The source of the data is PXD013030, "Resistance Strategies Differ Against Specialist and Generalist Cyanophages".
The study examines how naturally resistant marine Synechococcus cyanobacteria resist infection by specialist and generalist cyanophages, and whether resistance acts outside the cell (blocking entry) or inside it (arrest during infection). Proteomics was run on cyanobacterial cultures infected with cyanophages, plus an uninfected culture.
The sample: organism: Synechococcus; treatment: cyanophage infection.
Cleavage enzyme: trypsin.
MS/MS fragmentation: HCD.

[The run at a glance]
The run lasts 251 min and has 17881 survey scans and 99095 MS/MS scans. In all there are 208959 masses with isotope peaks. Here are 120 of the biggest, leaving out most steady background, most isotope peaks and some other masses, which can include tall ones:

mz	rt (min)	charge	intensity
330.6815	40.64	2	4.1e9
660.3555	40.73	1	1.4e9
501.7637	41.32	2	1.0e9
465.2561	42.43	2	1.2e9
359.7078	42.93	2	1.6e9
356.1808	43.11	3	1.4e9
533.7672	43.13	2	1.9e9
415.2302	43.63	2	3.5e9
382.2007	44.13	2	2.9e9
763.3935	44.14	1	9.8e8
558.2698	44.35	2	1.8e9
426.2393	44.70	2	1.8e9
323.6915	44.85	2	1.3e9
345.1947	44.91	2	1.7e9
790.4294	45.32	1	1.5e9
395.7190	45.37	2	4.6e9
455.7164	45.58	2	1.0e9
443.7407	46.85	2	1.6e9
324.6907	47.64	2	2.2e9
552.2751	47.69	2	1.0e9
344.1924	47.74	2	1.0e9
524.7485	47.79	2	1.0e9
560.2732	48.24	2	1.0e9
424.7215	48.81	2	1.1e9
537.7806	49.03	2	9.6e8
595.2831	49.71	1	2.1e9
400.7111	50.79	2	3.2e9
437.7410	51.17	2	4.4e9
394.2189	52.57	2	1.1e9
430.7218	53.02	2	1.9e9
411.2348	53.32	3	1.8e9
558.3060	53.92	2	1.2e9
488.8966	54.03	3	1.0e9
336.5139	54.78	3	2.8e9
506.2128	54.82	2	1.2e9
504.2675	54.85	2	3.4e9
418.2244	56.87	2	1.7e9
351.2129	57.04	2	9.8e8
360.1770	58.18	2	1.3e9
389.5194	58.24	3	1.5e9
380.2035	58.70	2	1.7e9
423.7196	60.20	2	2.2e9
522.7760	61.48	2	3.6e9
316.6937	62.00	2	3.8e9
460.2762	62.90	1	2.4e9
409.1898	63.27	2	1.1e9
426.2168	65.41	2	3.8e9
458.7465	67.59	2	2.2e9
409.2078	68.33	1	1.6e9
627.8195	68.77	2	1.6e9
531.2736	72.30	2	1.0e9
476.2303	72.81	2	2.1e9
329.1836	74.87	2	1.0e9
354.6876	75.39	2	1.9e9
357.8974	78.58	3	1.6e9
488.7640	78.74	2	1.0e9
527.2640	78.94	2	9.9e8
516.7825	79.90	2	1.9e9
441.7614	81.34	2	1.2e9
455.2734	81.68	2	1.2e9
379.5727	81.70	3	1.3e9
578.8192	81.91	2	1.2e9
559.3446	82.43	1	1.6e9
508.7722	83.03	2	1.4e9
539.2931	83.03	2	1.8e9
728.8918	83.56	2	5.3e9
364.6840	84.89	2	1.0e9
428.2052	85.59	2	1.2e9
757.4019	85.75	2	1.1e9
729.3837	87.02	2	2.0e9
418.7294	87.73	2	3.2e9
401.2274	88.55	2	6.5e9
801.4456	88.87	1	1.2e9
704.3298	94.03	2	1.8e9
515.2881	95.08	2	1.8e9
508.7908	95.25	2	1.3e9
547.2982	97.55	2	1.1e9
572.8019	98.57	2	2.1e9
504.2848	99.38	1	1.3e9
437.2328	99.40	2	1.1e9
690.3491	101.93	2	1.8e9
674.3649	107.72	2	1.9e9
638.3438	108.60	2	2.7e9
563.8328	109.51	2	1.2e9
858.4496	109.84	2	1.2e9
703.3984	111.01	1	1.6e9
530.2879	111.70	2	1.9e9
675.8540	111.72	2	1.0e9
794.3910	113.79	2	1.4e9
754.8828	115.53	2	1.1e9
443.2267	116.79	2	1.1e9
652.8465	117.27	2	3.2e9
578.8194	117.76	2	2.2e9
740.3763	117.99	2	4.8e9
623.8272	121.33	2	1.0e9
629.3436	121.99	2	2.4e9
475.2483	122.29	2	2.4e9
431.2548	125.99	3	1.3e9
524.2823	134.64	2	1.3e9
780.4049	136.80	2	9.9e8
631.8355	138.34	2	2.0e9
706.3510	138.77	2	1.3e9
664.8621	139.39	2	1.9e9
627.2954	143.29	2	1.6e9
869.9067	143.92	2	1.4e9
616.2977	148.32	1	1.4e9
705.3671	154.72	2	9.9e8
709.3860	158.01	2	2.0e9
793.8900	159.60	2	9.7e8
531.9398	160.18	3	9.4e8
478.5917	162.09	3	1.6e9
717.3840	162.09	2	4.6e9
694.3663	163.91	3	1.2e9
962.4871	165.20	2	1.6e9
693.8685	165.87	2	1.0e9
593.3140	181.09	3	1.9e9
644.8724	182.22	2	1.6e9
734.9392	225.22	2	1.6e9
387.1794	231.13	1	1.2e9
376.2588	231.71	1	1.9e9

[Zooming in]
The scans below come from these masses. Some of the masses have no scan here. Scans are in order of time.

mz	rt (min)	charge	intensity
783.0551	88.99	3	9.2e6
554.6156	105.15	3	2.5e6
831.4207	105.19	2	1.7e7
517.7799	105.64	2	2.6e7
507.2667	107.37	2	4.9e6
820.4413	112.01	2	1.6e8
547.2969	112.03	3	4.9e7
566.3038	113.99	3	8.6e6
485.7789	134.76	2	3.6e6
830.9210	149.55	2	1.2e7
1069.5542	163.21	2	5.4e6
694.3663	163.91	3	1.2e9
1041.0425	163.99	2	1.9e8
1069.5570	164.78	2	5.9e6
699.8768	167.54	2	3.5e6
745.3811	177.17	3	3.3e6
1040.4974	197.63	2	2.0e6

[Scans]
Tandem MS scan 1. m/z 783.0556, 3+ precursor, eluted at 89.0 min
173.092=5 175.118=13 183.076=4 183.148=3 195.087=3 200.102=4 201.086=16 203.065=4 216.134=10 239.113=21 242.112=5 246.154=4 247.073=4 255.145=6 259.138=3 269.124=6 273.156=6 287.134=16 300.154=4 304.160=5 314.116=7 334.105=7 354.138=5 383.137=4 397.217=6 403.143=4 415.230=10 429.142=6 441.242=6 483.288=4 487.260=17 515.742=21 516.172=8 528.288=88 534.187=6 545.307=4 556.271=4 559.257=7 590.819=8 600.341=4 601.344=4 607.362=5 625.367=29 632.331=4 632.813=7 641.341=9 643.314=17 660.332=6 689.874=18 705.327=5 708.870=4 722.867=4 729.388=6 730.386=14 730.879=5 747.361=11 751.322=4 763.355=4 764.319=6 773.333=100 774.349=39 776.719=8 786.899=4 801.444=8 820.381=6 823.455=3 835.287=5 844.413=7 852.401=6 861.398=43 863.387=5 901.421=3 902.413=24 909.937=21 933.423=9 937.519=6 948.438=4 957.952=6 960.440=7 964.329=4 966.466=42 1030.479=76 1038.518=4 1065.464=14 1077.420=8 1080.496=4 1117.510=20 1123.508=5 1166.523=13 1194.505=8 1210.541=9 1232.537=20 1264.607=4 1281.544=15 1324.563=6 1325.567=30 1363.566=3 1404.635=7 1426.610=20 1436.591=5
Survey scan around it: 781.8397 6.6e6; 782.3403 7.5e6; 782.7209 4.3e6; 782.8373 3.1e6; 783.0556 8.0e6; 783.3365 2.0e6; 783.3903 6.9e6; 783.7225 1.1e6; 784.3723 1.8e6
Identified fragments: 528.288 = y5, 861.398 = y15++, 966.466 = y17++, 774.349 = y7, 625.367 = b7, 902.413 = y8, 909.937 = b17++, 643.314 = y6, 287.134 = b4, 1281.544 = y11, 1065.464 = y9, 175.118 = y1, 1166.523 = y10, 415.230 = b5, 216.134 = int. SK, 641.341 = b13++, 590.819 = b12++, 776.719 = precursor-H2O+++, 957.952 = y17-NH3++, 852.401 = y15-H2O++, 273.156 = int. GSK, 397.217 = b5-H2O, 255.145 = int. GSK-H2O, 269.124 = b4-H2O, 441.242 = int. PTNK, 937.519 = b10, 705.327 = y12++, 607.362 = b7-H2O, 247.073 = int. MD, 200.102 = b3, 722.867 = b14++, 786.899 = b15++, 556.271 = int. PTNKD, 246.154 = y2, 632.331 = b13-H2O++, 259.138 = a4, 823.455 = b9, 901.421 = b17-NH3++
Top hit: AAGSKPIPTNKDTYQMDPANAR picked at isotope +1 99%

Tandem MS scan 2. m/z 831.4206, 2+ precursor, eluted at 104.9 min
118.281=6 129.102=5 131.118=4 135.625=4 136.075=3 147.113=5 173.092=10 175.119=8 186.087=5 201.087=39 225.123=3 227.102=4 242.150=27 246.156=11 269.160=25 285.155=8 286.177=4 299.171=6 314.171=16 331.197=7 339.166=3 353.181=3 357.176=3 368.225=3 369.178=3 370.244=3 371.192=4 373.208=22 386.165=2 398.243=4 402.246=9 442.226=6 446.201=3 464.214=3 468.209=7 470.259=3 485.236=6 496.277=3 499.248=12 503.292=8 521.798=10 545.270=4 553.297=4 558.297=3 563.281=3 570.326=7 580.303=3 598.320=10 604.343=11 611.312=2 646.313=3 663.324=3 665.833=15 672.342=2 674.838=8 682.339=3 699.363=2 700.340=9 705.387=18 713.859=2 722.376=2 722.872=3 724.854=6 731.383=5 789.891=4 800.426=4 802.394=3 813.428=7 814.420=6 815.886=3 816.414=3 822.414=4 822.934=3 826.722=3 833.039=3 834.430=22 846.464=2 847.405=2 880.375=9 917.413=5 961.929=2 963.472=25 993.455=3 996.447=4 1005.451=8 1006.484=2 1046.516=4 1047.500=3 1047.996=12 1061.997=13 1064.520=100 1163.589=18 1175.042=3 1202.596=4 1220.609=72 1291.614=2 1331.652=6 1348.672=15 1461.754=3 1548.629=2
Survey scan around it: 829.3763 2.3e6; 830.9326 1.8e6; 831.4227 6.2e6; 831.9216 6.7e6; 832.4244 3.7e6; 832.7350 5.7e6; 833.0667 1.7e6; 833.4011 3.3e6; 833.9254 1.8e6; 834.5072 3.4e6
Identified fragments: 1064.520 = y10, 1220.609 = y12, 201.087 = b2, 242.150 = int. IQ, 963.472 = y9, 834.430 = y8, 705.387 = y7, 1163.589 = y11, 314.171 = b3, 665.833 = y13-H2O++, 1348.672 = y13, 499.248 = b5, 246.156 = y2, 604.343 = y6, 173.092 = a2, 598.320 = b6, 402.246 = y4, 175.119 = y1, 503.292 = y5, 674.838 = y13++, 285.155 = int. QGV, 570.326 = a6, 1331.652 = y13-NH3, 299.171 = int. IQG, 442.226 = b4, 186.087 = int. QG, 731.383 = y14++, 371.192 = int. EIQ, 1046.516 = y10-H2O, 822.414 = precursor-H2O++, 1202.596 = y12-H2O, 286.177 = a3, 580.303 = b6-H2O, 353.181 = int. EIQ-H2O, 722.872 = y14-NH3++, 1461.754 = y14, 816.414 = y8-H2O, 682.339 = b7-NH3, 1047.500 = y10-NH3, 699.363 = b7, 722.376 = y14-H2O++
Top hit: AEIQGVTEETTTGVAR 99%

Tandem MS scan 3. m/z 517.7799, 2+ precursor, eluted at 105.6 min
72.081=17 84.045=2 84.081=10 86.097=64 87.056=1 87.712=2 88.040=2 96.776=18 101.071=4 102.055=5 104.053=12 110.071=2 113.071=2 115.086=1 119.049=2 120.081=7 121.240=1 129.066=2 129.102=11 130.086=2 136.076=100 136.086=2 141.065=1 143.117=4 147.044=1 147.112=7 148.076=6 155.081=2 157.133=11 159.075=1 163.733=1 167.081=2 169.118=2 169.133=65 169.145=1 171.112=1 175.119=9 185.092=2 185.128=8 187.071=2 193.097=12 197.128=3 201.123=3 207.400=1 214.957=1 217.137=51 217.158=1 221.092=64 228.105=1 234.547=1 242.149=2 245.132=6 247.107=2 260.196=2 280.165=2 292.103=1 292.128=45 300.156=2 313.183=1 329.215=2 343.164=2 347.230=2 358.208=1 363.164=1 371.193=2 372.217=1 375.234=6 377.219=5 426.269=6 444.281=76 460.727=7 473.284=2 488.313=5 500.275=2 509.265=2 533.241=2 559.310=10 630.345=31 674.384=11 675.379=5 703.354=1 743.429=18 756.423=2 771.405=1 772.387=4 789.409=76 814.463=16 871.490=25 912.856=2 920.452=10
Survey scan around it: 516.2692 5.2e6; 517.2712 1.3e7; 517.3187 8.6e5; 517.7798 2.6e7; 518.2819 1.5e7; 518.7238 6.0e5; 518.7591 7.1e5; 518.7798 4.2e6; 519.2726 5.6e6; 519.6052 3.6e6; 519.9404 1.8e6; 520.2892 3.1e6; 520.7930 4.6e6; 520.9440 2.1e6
Identified fragments: 136.076 = Y immonium, 444.281 = y4, 86.097 = L/I immonium, 221.092 = b2, 292.128 = b3, 630.345 = y6, 871.490 = y9, 743.429 = y7, 814.463 = y8, 193.097 = a2, 157.133 = int. AL-CO, 129.102 = y1-H2O, 84.081 = K-NH3 immonium, 559.310 = y5, 185.128 = int. AL, 147.112 = y1, 426.269 = y4-H2O, 101.071 = int. GA-CO, 201.123 = int. SL, 167.081 = int. PS-H2O, 509.265 = precursor-NH3++, 130.086 = y1-NH3, 329.215 = y3-H2O, 260.196 = y2, 242.149 = int. GAL, 88.040 = D immonium, 300.156 = int. LAD, 187.071 = int. AD, 371.193 = int. ALAD, 185.092 = int. PS, 129.066 = int. GA, 347.230 = y3, 372.217 = y7++, 159.075 = int. AD-CO
Top hit: YGALADPSLK 99%

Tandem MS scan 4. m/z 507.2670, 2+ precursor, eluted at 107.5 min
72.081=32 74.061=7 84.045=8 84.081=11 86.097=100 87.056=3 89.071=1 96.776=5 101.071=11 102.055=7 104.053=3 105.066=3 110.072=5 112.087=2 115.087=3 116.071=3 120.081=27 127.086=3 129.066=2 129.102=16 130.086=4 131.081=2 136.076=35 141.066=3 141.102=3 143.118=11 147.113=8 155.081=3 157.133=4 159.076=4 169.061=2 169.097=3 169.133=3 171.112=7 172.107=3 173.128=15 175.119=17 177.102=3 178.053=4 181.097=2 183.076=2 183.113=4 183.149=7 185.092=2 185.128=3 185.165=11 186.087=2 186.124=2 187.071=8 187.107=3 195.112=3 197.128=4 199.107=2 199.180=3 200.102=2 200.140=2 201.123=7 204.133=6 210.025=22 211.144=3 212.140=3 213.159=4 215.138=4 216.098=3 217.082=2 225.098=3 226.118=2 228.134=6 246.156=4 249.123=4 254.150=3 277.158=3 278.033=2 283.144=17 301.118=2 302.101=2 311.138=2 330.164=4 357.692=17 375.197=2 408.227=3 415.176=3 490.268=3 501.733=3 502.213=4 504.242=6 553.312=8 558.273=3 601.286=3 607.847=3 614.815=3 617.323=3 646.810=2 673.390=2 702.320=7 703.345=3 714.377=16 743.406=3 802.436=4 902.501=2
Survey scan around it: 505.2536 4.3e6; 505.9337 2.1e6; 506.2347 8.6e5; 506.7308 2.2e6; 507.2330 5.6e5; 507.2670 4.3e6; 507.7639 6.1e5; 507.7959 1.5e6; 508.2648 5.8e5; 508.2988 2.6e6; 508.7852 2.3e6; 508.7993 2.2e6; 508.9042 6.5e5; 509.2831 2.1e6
Identified fragments: 86.097 = L/I immonium, 175.119 = y1, 357.692 = y6++, 714.377 = y6, 84.045 = E-H2O immonium, 187.071 = b2, 102.055 = a1, 504.242 = y4, 246.156 = y2, 159.076 = a2, 617.323 = y5, 169.061 = b2-H2O, 375.197 = y3, 112.087 = R-NH3 immonium
Top hit: EGLPLEEAR 99%

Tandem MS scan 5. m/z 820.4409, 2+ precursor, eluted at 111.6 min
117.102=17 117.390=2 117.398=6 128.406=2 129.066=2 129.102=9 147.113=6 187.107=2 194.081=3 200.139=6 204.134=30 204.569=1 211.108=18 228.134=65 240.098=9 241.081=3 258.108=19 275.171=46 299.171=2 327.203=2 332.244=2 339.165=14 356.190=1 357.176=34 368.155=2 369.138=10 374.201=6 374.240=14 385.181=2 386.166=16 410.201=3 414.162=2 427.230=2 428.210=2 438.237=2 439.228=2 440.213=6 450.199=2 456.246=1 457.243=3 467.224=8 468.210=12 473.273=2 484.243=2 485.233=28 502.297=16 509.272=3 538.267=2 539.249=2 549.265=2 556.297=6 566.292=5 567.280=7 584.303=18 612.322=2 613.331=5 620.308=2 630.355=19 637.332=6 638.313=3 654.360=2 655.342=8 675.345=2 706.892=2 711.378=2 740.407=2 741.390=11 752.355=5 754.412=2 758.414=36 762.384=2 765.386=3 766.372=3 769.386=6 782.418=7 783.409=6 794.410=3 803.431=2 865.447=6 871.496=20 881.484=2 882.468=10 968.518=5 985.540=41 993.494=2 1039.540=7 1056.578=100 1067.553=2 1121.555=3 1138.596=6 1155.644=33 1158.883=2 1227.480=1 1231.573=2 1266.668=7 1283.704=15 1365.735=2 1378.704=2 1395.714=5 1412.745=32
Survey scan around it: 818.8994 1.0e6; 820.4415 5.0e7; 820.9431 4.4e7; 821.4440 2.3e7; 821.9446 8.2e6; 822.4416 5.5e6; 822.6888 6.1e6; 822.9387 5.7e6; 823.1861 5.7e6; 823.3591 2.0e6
Identified fragments: 1056.578 = y10, 228.134 = b2, 275.171 = y3, 985.540 = y9, 758.414 = y7, 357.176 = b3, 1155.644 = y11, 1412.745 = y13, 204.134 = y2, 485.233 = b4, 871.496 = y8, 630.355 = y6, 258.108 = int. QE, 584.303 = b5, 211.108 = b2-NH3, 502.297 = y5, 386.166 = int. QEQ, 1283.704 = y12, 339.165 = b3-H2O, 374.240 = y4, 468.210 = b4-NH3, 741.390 = y7-NH3, 882.468 = b8, 240.098 = int. QE-H2O, 129.102 = y1-H2O, 655.342 = b6, 467.224 = b4-H2O, 567.280 = b5-NH3, 147.113 = y1, 200.139 = a2, 637.332 = b6-H2O, 865.447 = b8-NH3, 769.386 = b7, 566.292 = b5-H2O, 613.331 = y6-NH3, 968.518 = y9-NH3, 1395.714 = y13-NH3, 752.355 = b7-NH3, 457.243 = a4, 1121.555 = b10-NH3, 638.313 = b6-NH3, 299.171 = int. QVA, 368.155 = int. QEQ-H2O, 428.210 = int. EQVA, 993.494 = b9-NH3, 385.181 = int. QQQ, 427.230 = int. ANIQ, 129.066 = int. AG, 187.107 = y2-NH3, 356.190 = int. NIQ
Top hit: VQEQVANIQQQVAGK 99%

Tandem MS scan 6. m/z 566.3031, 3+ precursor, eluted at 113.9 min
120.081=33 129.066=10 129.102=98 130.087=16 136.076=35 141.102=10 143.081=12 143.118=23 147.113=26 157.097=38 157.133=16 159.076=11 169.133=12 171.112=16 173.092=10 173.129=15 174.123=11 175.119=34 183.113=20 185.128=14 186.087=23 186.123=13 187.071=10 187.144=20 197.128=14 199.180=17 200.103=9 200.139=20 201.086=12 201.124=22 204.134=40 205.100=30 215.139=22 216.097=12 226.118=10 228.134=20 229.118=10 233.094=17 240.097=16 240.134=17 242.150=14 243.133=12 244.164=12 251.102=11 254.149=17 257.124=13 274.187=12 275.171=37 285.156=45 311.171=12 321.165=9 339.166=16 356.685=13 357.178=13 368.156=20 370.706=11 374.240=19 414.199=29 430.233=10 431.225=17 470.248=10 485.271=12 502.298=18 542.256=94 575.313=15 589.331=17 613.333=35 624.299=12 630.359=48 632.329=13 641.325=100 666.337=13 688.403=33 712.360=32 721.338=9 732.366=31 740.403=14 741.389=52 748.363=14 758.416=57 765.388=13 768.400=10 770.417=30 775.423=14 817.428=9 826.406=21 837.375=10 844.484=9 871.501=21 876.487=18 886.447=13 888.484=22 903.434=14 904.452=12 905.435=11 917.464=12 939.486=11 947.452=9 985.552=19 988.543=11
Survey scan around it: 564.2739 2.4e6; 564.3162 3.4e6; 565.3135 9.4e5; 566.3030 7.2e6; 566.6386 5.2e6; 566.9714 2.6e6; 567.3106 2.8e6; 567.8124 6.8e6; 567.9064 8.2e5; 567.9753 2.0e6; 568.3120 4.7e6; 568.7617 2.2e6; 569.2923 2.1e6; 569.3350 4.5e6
Compared with scan 5, the neutral mass is about 57.02 Da heavier. The peaks in common include scan 5's y1, y2, y3, y4, y5, y6, y7 and y8. Shifted by that mass: that scan's b2 to 285.156, b3 to 414.199, b4 to 542.256, b5 to 641.325, b6 to 712.360.
Identified fragments: 641.325 = b5, 129.102 = a1, 542.256 = b4, 758.416 = y7, 741.389 = y7-NH3, 630.359 = y6, 285.156 = b2, 204.134 = y2, 157.097 = b1, 275.171 = y3, 613.333 = y6-NH3, 712.360 = b6, 414.199 = b3, 147.113 = y1, 143.118 = int. VA-CO, 186.087 = int. AN, 871.501 = y8, 826.406 = b7, 228.134 = int. QV, 200.139 = int. QV-CO, 374.240 = y4, 502.298 = y5, 339.166 = int. EQV-H2O, 171.112 = int. VA, 130.087 = y1-NH3, 242.150 = int. IQ, 186.123 = y2-H2O, 257.124 = int. QQ, 357.178 = int. EQV, 485.271 = y5-NH3, 624.299 = b5-NH3, 939.486 = b8, 129.066 = int. AG
Top hit: [+57.0215]-VQEQVANIQQQVAGK 90%

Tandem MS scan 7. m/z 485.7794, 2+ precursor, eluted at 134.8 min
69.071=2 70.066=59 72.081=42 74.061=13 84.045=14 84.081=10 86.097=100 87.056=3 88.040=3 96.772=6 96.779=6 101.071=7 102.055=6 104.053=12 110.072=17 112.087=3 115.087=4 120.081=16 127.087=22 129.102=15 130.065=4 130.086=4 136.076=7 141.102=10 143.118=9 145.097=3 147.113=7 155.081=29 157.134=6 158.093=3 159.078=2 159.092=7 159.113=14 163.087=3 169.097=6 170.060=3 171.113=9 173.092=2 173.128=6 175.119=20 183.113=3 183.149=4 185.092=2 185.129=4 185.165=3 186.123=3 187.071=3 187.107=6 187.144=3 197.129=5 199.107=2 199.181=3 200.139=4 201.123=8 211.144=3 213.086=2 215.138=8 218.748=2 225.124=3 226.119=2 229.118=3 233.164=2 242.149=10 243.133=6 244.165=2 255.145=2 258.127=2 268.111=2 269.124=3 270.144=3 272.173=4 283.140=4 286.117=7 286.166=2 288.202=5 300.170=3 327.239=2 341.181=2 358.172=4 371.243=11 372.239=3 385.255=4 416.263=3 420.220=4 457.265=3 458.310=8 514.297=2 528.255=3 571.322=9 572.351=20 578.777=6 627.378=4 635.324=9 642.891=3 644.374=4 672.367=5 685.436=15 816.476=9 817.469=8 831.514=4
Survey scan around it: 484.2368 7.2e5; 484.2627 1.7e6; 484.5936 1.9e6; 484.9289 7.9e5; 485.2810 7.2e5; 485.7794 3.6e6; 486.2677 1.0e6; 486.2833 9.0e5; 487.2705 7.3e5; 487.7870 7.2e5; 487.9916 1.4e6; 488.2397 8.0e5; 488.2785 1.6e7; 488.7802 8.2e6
Identified fragments: 86.097 = L/I immonium, 70.066 = P immonium, 155.081 = b2, 127.087 = a2, 175.119 = y1, 572.351 = y5, 685.436 = y6, 104.053 = M immonium, 816.476 = y7, 458.310 = y4, 288.202 = y2, 457.265 = y8++, 112.087 = R-NH3 immonium, 158.093 = y1-NH3, 87.056 = N immonium, 258.127 = a3, 268.111 = b3-H2O
Top hit: GPMLNGIIR 99%

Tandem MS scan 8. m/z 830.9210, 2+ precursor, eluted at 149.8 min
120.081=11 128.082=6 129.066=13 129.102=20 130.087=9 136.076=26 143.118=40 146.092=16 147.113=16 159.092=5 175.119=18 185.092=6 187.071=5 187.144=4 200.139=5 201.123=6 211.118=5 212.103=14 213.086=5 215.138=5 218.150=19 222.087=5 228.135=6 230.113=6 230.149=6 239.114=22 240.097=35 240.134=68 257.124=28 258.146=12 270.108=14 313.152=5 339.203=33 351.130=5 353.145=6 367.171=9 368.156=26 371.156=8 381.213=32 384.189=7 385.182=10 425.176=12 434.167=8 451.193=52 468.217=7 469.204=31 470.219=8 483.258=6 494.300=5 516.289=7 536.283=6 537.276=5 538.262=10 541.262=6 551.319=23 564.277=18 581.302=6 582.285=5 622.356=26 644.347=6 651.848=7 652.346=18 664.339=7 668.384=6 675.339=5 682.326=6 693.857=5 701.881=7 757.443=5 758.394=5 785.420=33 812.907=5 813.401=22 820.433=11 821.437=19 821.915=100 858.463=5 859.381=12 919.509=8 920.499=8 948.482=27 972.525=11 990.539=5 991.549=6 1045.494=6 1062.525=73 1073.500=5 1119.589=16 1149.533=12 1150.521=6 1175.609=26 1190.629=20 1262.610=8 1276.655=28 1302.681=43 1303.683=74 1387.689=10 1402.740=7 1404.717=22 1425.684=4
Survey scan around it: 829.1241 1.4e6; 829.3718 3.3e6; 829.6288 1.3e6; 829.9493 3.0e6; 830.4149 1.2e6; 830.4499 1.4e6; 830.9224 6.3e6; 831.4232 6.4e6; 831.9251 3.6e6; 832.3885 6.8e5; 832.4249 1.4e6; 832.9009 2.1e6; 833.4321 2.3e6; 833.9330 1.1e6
Identified fragments: 821.915 = precursor-H2O++, 1062.525 = y9, 240.097 = b2-NH3, 785.420 = y7, 381.213 = y3, 469.204 = b4-NH3, 257.124 = b2, 1276.655 = y11, 948.482 = y8, 368.156 = b3-NH3, 1175.609 = y10, 136.076 = Y immonium, 622.356 = y6, 551.319 = y5, 1404.717 = y12, 239.114 = b2-H2O, 129.102 = y1-H2O, 218.150 = y2, 147.113 = y1, 212.103 = int. QT-H2O, 129.066 = int. AG, 1149.533 = b10-H2O, 385.182 = b3, 1387.689 = y12-NH3, 130.087 = y1-NH3, 367.171 = b3-H2O, 1262.610 = b11-H2O, 468.217 = b4-H2O, 581.302 = b5-H2O, 230.113 = int. QT, 228.135 = int. IN, 1045.494 = y9-NH3, 1150.521 = b10-NH3, 201.123 = y2-NH3, 582.285 = b5-NH3, 494.300 = y4, 215.138 = int. TI, 200.139 = y2-H2O, 693.857 = y12-H2O++, 1425.684 = b12-H2O, 187.144 = int. TI-CO
Top hit: QQQTINYYAGLYAK 99%

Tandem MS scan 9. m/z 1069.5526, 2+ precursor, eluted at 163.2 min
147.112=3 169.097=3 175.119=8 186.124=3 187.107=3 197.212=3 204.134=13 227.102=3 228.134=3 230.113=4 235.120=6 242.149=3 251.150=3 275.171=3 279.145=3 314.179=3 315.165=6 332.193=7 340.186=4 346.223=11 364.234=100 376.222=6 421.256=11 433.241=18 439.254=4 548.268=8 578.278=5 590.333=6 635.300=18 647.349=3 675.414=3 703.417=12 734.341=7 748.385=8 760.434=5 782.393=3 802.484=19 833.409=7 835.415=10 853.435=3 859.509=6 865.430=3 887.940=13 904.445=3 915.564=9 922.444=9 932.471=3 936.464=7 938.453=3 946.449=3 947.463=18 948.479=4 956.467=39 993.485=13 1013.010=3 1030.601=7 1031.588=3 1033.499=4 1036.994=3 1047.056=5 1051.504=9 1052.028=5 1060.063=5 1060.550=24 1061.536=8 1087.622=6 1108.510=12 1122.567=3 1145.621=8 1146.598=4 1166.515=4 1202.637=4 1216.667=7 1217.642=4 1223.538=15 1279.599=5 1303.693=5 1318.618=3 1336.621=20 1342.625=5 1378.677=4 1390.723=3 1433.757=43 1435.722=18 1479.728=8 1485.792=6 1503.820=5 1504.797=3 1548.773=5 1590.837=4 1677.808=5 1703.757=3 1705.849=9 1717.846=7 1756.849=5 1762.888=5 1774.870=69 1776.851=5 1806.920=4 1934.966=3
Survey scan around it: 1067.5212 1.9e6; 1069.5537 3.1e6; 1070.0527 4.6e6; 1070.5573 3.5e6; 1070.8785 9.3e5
Identified fragments: no assignments
Top hit: no confident match

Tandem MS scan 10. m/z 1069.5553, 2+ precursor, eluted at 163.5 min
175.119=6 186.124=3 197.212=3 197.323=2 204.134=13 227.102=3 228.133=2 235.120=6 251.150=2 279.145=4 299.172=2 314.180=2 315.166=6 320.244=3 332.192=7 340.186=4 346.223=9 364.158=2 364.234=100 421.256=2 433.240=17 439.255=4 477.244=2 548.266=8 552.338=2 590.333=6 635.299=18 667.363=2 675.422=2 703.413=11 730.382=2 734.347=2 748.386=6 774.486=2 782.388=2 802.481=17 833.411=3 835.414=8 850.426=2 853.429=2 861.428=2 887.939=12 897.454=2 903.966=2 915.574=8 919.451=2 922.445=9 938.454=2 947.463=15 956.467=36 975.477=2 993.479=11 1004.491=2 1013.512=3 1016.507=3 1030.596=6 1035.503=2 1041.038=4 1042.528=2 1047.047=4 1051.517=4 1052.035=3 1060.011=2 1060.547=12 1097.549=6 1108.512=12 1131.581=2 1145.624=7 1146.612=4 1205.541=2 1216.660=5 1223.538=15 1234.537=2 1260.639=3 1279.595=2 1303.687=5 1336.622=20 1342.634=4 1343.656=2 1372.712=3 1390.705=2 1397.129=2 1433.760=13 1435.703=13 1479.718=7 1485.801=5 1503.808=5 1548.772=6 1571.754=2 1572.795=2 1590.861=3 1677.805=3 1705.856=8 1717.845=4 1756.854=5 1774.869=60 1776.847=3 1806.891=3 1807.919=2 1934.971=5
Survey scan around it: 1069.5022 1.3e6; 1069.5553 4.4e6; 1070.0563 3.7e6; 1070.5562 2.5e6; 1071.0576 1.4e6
Identified fragments: no assignments
Top hit: none found

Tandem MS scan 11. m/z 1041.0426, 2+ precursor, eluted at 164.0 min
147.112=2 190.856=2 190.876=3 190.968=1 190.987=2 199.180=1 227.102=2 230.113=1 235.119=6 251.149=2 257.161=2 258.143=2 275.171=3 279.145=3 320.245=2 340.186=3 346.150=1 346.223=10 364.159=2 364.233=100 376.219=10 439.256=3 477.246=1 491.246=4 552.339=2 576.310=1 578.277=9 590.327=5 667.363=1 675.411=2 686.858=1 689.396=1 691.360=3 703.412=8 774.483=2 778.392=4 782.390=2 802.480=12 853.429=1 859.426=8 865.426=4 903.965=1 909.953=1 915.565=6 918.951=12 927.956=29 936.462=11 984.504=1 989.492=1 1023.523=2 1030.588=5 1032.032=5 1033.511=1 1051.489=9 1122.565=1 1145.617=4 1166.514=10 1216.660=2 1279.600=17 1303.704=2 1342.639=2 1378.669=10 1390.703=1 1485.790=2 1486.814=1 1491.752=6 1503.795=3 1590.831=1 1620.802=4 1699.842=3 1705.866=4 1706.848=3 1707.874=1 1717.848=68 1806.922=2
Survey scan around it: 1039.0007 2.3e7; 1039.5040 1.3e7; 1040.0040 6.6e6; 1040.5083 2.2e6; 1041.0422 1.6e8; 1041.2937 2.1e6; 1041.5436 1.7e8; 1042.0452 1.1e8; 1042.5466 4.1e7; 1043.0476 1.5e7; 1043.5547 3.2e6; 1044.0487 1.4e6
Identified fragments: 364.233 = b3, 1717.848 = y16, 927.956 = y17++, 1279.600 = y12, 918.951 = y17-H2O++, 802.480 = b7, 936.462 = y9, 1378.669 = y13, 1166.514 = y11, 346.223 = b3-H2O, 376.219 = y3, 578.277 = y5, 1051.489 = y10, 859.426 = y16++, 703.412 = b6, 915.565 = b8, 235.119 = int. HP, 1491.752 = y14, 1032.032 = precursor-H2O++, 590.327 = b5, 1030.588 = b9, 1620.802 = y15, 778.392 = y7, 865.426 = y8, 1705.866 = b16, 491.246 = y4, 1145.617 = b10, 439.256 = int. PELV, 275.171 = y2, 340.186 = int. PEL, 1699.842 = y16-H2O, 691.360 = y6, 1503.795 = b14, 1216.660 = b11, 258.143 = y2-NH3, 257.161 = y2-H2O, 1485.790 = b14-H2O, 552.339 = int. PELVI, 251.149 = int. LH, 774.483 = a7, 227.102 = int. PE, 147.112 = y1, 1806.922 = b17, 364.159 = int. HPE, 984.504 = y18++, 667.363 = int. PELVID, 230.113 = int. TQ, 1590.831 = b15, 686.858 = b13-H2O++, 346.150 = int. HPE-H2O, 199.180 = a2, 903.965 = b17++, 477.246 = int. LHPE, 853.429 = b16++
Top hit: LLHPELVIDDASSLSDTQK 99%

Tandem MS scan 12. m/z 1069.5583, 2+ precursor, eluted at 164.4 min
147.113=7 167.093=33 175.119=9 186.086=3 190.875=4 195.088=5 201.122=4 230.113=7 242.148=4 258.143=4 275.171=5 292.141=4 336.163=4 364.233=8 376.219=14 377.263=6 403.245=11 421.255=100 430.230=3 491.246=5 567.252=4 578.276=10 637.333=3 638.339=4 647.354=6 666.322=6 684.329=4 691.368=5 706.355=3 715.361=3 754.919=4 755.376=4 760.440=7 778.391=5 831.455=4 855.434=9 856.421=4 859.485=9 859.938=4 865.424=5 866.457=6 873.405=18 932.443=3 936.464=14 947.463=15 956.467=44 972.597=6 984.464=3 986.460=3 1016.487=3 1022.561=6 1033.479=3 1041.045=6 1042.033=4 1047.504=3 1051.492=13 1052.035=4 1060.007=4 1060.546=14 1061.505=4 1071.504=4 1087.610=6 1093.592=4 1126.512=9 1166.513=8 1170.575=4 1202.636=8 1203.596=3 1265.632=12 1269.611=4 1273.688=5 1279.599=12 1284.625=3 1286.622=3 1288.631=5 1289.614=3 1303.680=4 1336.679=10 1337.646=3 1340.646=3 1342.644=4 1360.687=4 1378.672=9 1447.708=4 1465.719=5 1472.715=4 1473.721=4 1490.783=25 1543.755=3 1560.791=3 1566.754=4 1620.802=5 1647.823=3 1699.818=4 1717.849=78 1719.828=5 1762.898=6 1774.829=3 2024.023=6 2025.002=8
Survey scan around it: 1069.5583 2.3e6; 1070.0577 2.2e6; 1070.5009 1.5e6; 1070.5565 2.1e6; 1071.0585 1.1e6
Against scan 11, the neutral mass is about 57.03 Da heavier. Recurring here: that scan's y8, y9, y10, y11, y12, y13, y15 and y16. Shifted by that mass: that scan's b3 to 421.255, b5 to 647.354, b6 to 760.440, b8 to 972.597, b9 to 1087.610.
Identified fragments: 421.255 = b3, 1717.849 = y16, 956.467 = y17++, 947.463 = y17-H2O++, 1060.546 = precursor-H2O++, 376.219 = y3, 936.464 = y9, 1051.492 = y10, 1279.599 = y12, 403.245 = b3-H2O, 578.276 = y5, 1378.672 = y13, 1166.513 = y11, 1202.636 = b10, 2025.002 = y18, 760.440 = b6, 147.113 = y1, 230.113 = int. TQ, 1087.610 = b9, 1762.898 = b16, 972.597 = b8, 647.354 = b5, 275.171 = y2, 865.424 = y8, 1620.802 = y15, 778.391 = y7, 1273.688 = b11, 491.246 = y4, 691.368 = y6, 292.141 = int. H[+57.0215]P, 1360.687 = b12, 1699.818 = y16-H2O, 1473.721 = y14-H2O, 258.143 = y2-NH3, 201.122 = int. SL, 637.333 = b11++, 715.361 = b13-H2O++, 1033.479 = y10-H2O
Top hit: LLH[+57.0215]PELVIDDASSLSDTQK 85%; another sequence or form 15%

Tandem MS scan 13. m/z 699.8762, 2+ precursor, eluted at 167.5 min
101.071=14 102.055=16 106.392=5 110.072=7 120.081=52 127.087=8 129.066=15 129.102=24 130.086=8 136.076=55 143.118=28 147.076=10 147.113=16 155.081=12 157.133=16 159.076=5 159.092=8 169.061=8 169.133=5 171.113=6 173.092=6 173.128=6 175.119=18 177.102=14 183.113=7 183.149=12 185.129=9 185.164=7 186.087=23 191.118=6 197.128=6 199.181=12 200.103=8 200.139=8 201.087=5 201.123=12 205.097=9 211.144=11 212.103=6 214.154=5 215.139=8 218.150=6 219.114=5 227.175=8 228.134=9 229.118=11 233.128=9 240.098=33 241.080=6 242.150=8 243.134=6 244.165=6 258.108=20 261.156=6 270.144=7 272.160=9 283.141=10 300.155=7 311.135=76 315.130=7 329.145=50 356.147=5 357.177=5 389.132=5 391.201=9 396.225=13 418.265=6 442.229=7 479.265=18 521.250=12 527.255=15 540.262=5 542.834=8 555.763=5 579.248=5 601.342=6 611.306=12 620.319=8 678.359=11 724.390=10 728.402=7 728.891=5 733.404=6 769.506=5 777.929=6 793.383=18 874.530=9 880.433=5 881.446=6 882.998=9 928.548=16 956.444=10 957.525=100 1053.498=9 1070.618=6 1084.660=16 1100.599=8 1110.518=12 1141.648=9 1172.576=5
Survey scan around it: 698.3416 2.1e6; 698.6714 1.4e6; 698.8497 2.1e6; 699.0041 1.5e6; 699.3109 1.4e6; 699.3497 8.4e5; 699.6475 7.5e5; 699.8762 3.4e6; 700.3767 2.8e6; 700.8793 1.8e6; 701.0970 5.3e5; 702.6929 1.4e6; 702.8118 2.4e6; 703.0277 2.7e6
Identified fragments: 957.525 = y9, 311.135 = b3-H2O, 329.145 = b3, 240.098 = b2-H2O, 129.102 = y1-H2O, 258.108 = b2, 479.265 = y9++, 102.055 = a1, 147.113 = y1, 101.071 = Q immonium, 611.306 = int. PEELAA, 272.160 = int. ALS, 1141.648 = y11, 130.086 = y1-NH3, 442.229 = b4, 418.265 = y4, 241.080 = b2-NH3, 1070.618 = y10, 540.262 = int. PEELA, 356.147 = int. PEE
Top hit: EQAIPEELAALSK 90%

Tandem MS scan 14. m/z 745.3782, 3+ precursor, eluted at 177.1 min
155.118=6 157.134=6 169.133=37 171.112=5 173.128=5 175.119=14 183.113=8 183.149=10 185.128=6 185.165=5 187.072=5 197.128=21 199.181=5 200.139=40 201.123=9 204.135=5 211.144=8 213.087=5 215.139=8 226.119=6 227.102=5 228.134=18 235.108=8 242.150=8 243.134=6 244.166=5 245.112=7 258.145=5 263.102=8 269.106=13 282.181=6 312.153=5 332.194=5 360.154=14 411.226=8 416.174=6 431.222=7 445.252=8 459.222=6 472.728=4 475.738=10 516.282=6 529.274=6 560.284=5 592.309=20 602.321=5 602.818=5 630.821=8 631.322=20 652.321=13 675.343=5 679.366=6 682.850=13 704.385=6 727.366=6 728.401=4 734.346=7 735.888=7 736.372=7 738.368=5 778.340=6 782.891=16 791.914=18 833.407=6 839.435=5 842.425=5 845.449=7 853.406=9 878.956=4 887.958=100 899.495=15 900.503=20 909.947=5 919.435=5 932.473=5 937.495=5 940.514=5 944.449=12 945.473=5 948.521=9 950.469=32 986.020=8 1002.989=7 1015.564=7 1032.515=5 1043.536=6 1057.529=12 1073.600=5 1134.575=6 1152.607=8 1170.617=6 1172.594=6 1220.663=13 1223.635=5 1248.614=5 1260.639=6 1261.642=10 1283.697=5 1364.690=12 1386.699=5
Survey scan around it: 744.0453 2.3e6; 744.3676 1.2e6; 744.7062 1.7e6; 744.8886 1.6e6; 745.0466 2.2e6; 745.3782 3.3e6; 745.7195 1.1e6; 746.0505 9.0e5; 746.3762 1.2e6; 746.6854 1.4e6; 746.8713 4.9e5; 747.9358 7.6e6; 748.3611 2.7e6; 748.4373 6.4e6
Identified fragments: 887.958 = y17++, 631.322 = y6, 782.891 = y15++, 175.119 = y1, 360.154 = b3, 682.850 = y13++, 1364.690 = y13, 411.226 = int. PLAE, 1152.607 = y11, 445.252 = y4, 986.020 = y19++, 263.102 = b2, 235.108 = a2, 736.372 = b14-H2O++, 845.449 = y8, 1015.564 = y10, 282.181 = int. PLA, 727.366 = y7-NH3, 459.222 = b4, 1043.536 = y20++, 940.514 = y9-H2O, 839.435 = y16++, 312.153 = int. DPV, 738.368 = y14-H2O++, 937.495 = y18++, 560.284 = y5, 878.956 = y17-H2O++
Top hit: FDPVPLAEPDHGLTLADVNGR picked at isotope +1 99%

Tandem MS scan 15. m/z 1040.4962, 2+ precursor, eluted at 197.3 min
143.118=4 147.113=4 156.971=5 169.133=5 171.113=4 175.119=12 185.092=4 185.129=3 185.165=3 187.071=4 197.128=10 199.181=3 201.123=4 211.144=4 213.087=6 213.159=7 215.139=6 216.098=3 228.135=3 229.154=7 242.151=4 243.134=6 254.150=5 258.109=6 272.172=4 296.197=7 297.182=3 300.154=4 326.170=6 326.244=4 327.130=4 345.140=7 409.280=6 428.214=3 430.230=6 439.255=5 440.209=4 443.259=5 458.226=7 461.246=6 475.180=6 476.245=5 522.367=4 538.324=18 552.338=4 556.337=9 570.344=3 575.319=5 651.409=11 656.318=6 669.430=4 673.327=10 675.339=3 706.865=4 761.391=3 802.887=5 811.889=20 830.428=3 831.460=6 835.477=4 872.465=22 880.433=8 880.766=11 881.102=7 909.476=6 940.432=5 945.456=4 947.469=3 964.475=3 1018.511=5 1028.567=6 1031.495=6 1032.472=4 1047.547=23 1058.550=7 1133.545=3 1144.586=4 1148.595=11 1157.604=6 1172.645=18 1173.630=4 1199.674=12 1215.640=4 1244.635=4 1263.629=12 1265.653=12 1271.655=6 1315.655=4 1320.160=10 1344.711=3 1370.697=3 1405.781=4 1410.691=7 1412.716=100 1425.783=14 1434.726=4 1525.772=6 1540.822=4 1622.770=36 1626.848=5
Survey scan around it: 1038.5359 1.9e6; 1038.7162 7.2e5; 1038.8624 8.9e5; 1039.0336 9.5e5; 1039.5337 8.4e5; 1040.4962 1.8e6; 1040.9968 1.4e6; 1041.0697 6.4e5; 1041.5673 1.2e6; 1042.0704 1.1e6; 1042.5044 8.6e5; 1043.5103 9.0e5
Identified fragments: 1622.770 = y14, 1047.547 = y9, 811.889 = y14++, 1263.629 = y11, 175.119 = y1, 1148.595 = y10, 458.226 = b5, 345.140 = int. SAGE, 1410.691 = y12, 1031.495 = precursor-H2O++, 475.180 = int. PDFD, 258.109 = int. AGE, 430.230 = a5, 940.432 = y17++, 802.887 = y14-H2O++, 575.319 = y5, 476.245 = y4, 254.150 = b3-H2O, 300.154 = int. VEA, 201.123 = b2, 216.098 = int. SAG
Top hit: LSAGEPDFDTPDFIVEATR 99%

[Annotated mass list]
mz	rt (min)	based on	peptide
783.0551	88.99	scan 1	AAGSKPIPTNKDTYQMDPANAR picked at isotope +1
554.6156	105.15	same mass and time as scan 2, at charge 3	AEIQGVTEETTTGVAR
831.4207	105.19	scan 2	AEIQGVTEETTTGVAR
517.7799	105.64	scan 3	YGALADPSLK
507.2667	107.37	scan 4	EGLPLEEAR
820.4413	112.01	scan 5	VQEQVANIQQQVAGK
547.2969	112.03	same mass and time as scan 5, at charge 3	VQEQVANIQQQVAGK
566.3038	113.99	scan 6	[+57.0215]-VQEQVANIQQQVAGK
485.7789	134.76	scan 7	GPMLNGIIR
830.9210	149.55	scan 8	QQQTINYYAGLYAK
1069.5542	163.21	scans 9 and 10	unlabelled
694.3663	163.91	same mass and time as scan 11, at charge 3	LLHPELVIDDASSLSDTQK
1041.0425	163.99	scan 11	LLHPELVIDDASSLSDTQK
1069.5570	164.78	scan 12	LLH[+57.0215]PELVIDDASSLSDTQK
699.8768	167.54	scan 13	EQAIPEELAALSK
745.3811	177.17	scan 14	FDPVPLAEPDHGLTLADVNGR picked at isotope +1
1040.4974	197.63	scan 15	LSAGEPDFDTPDFIVEATR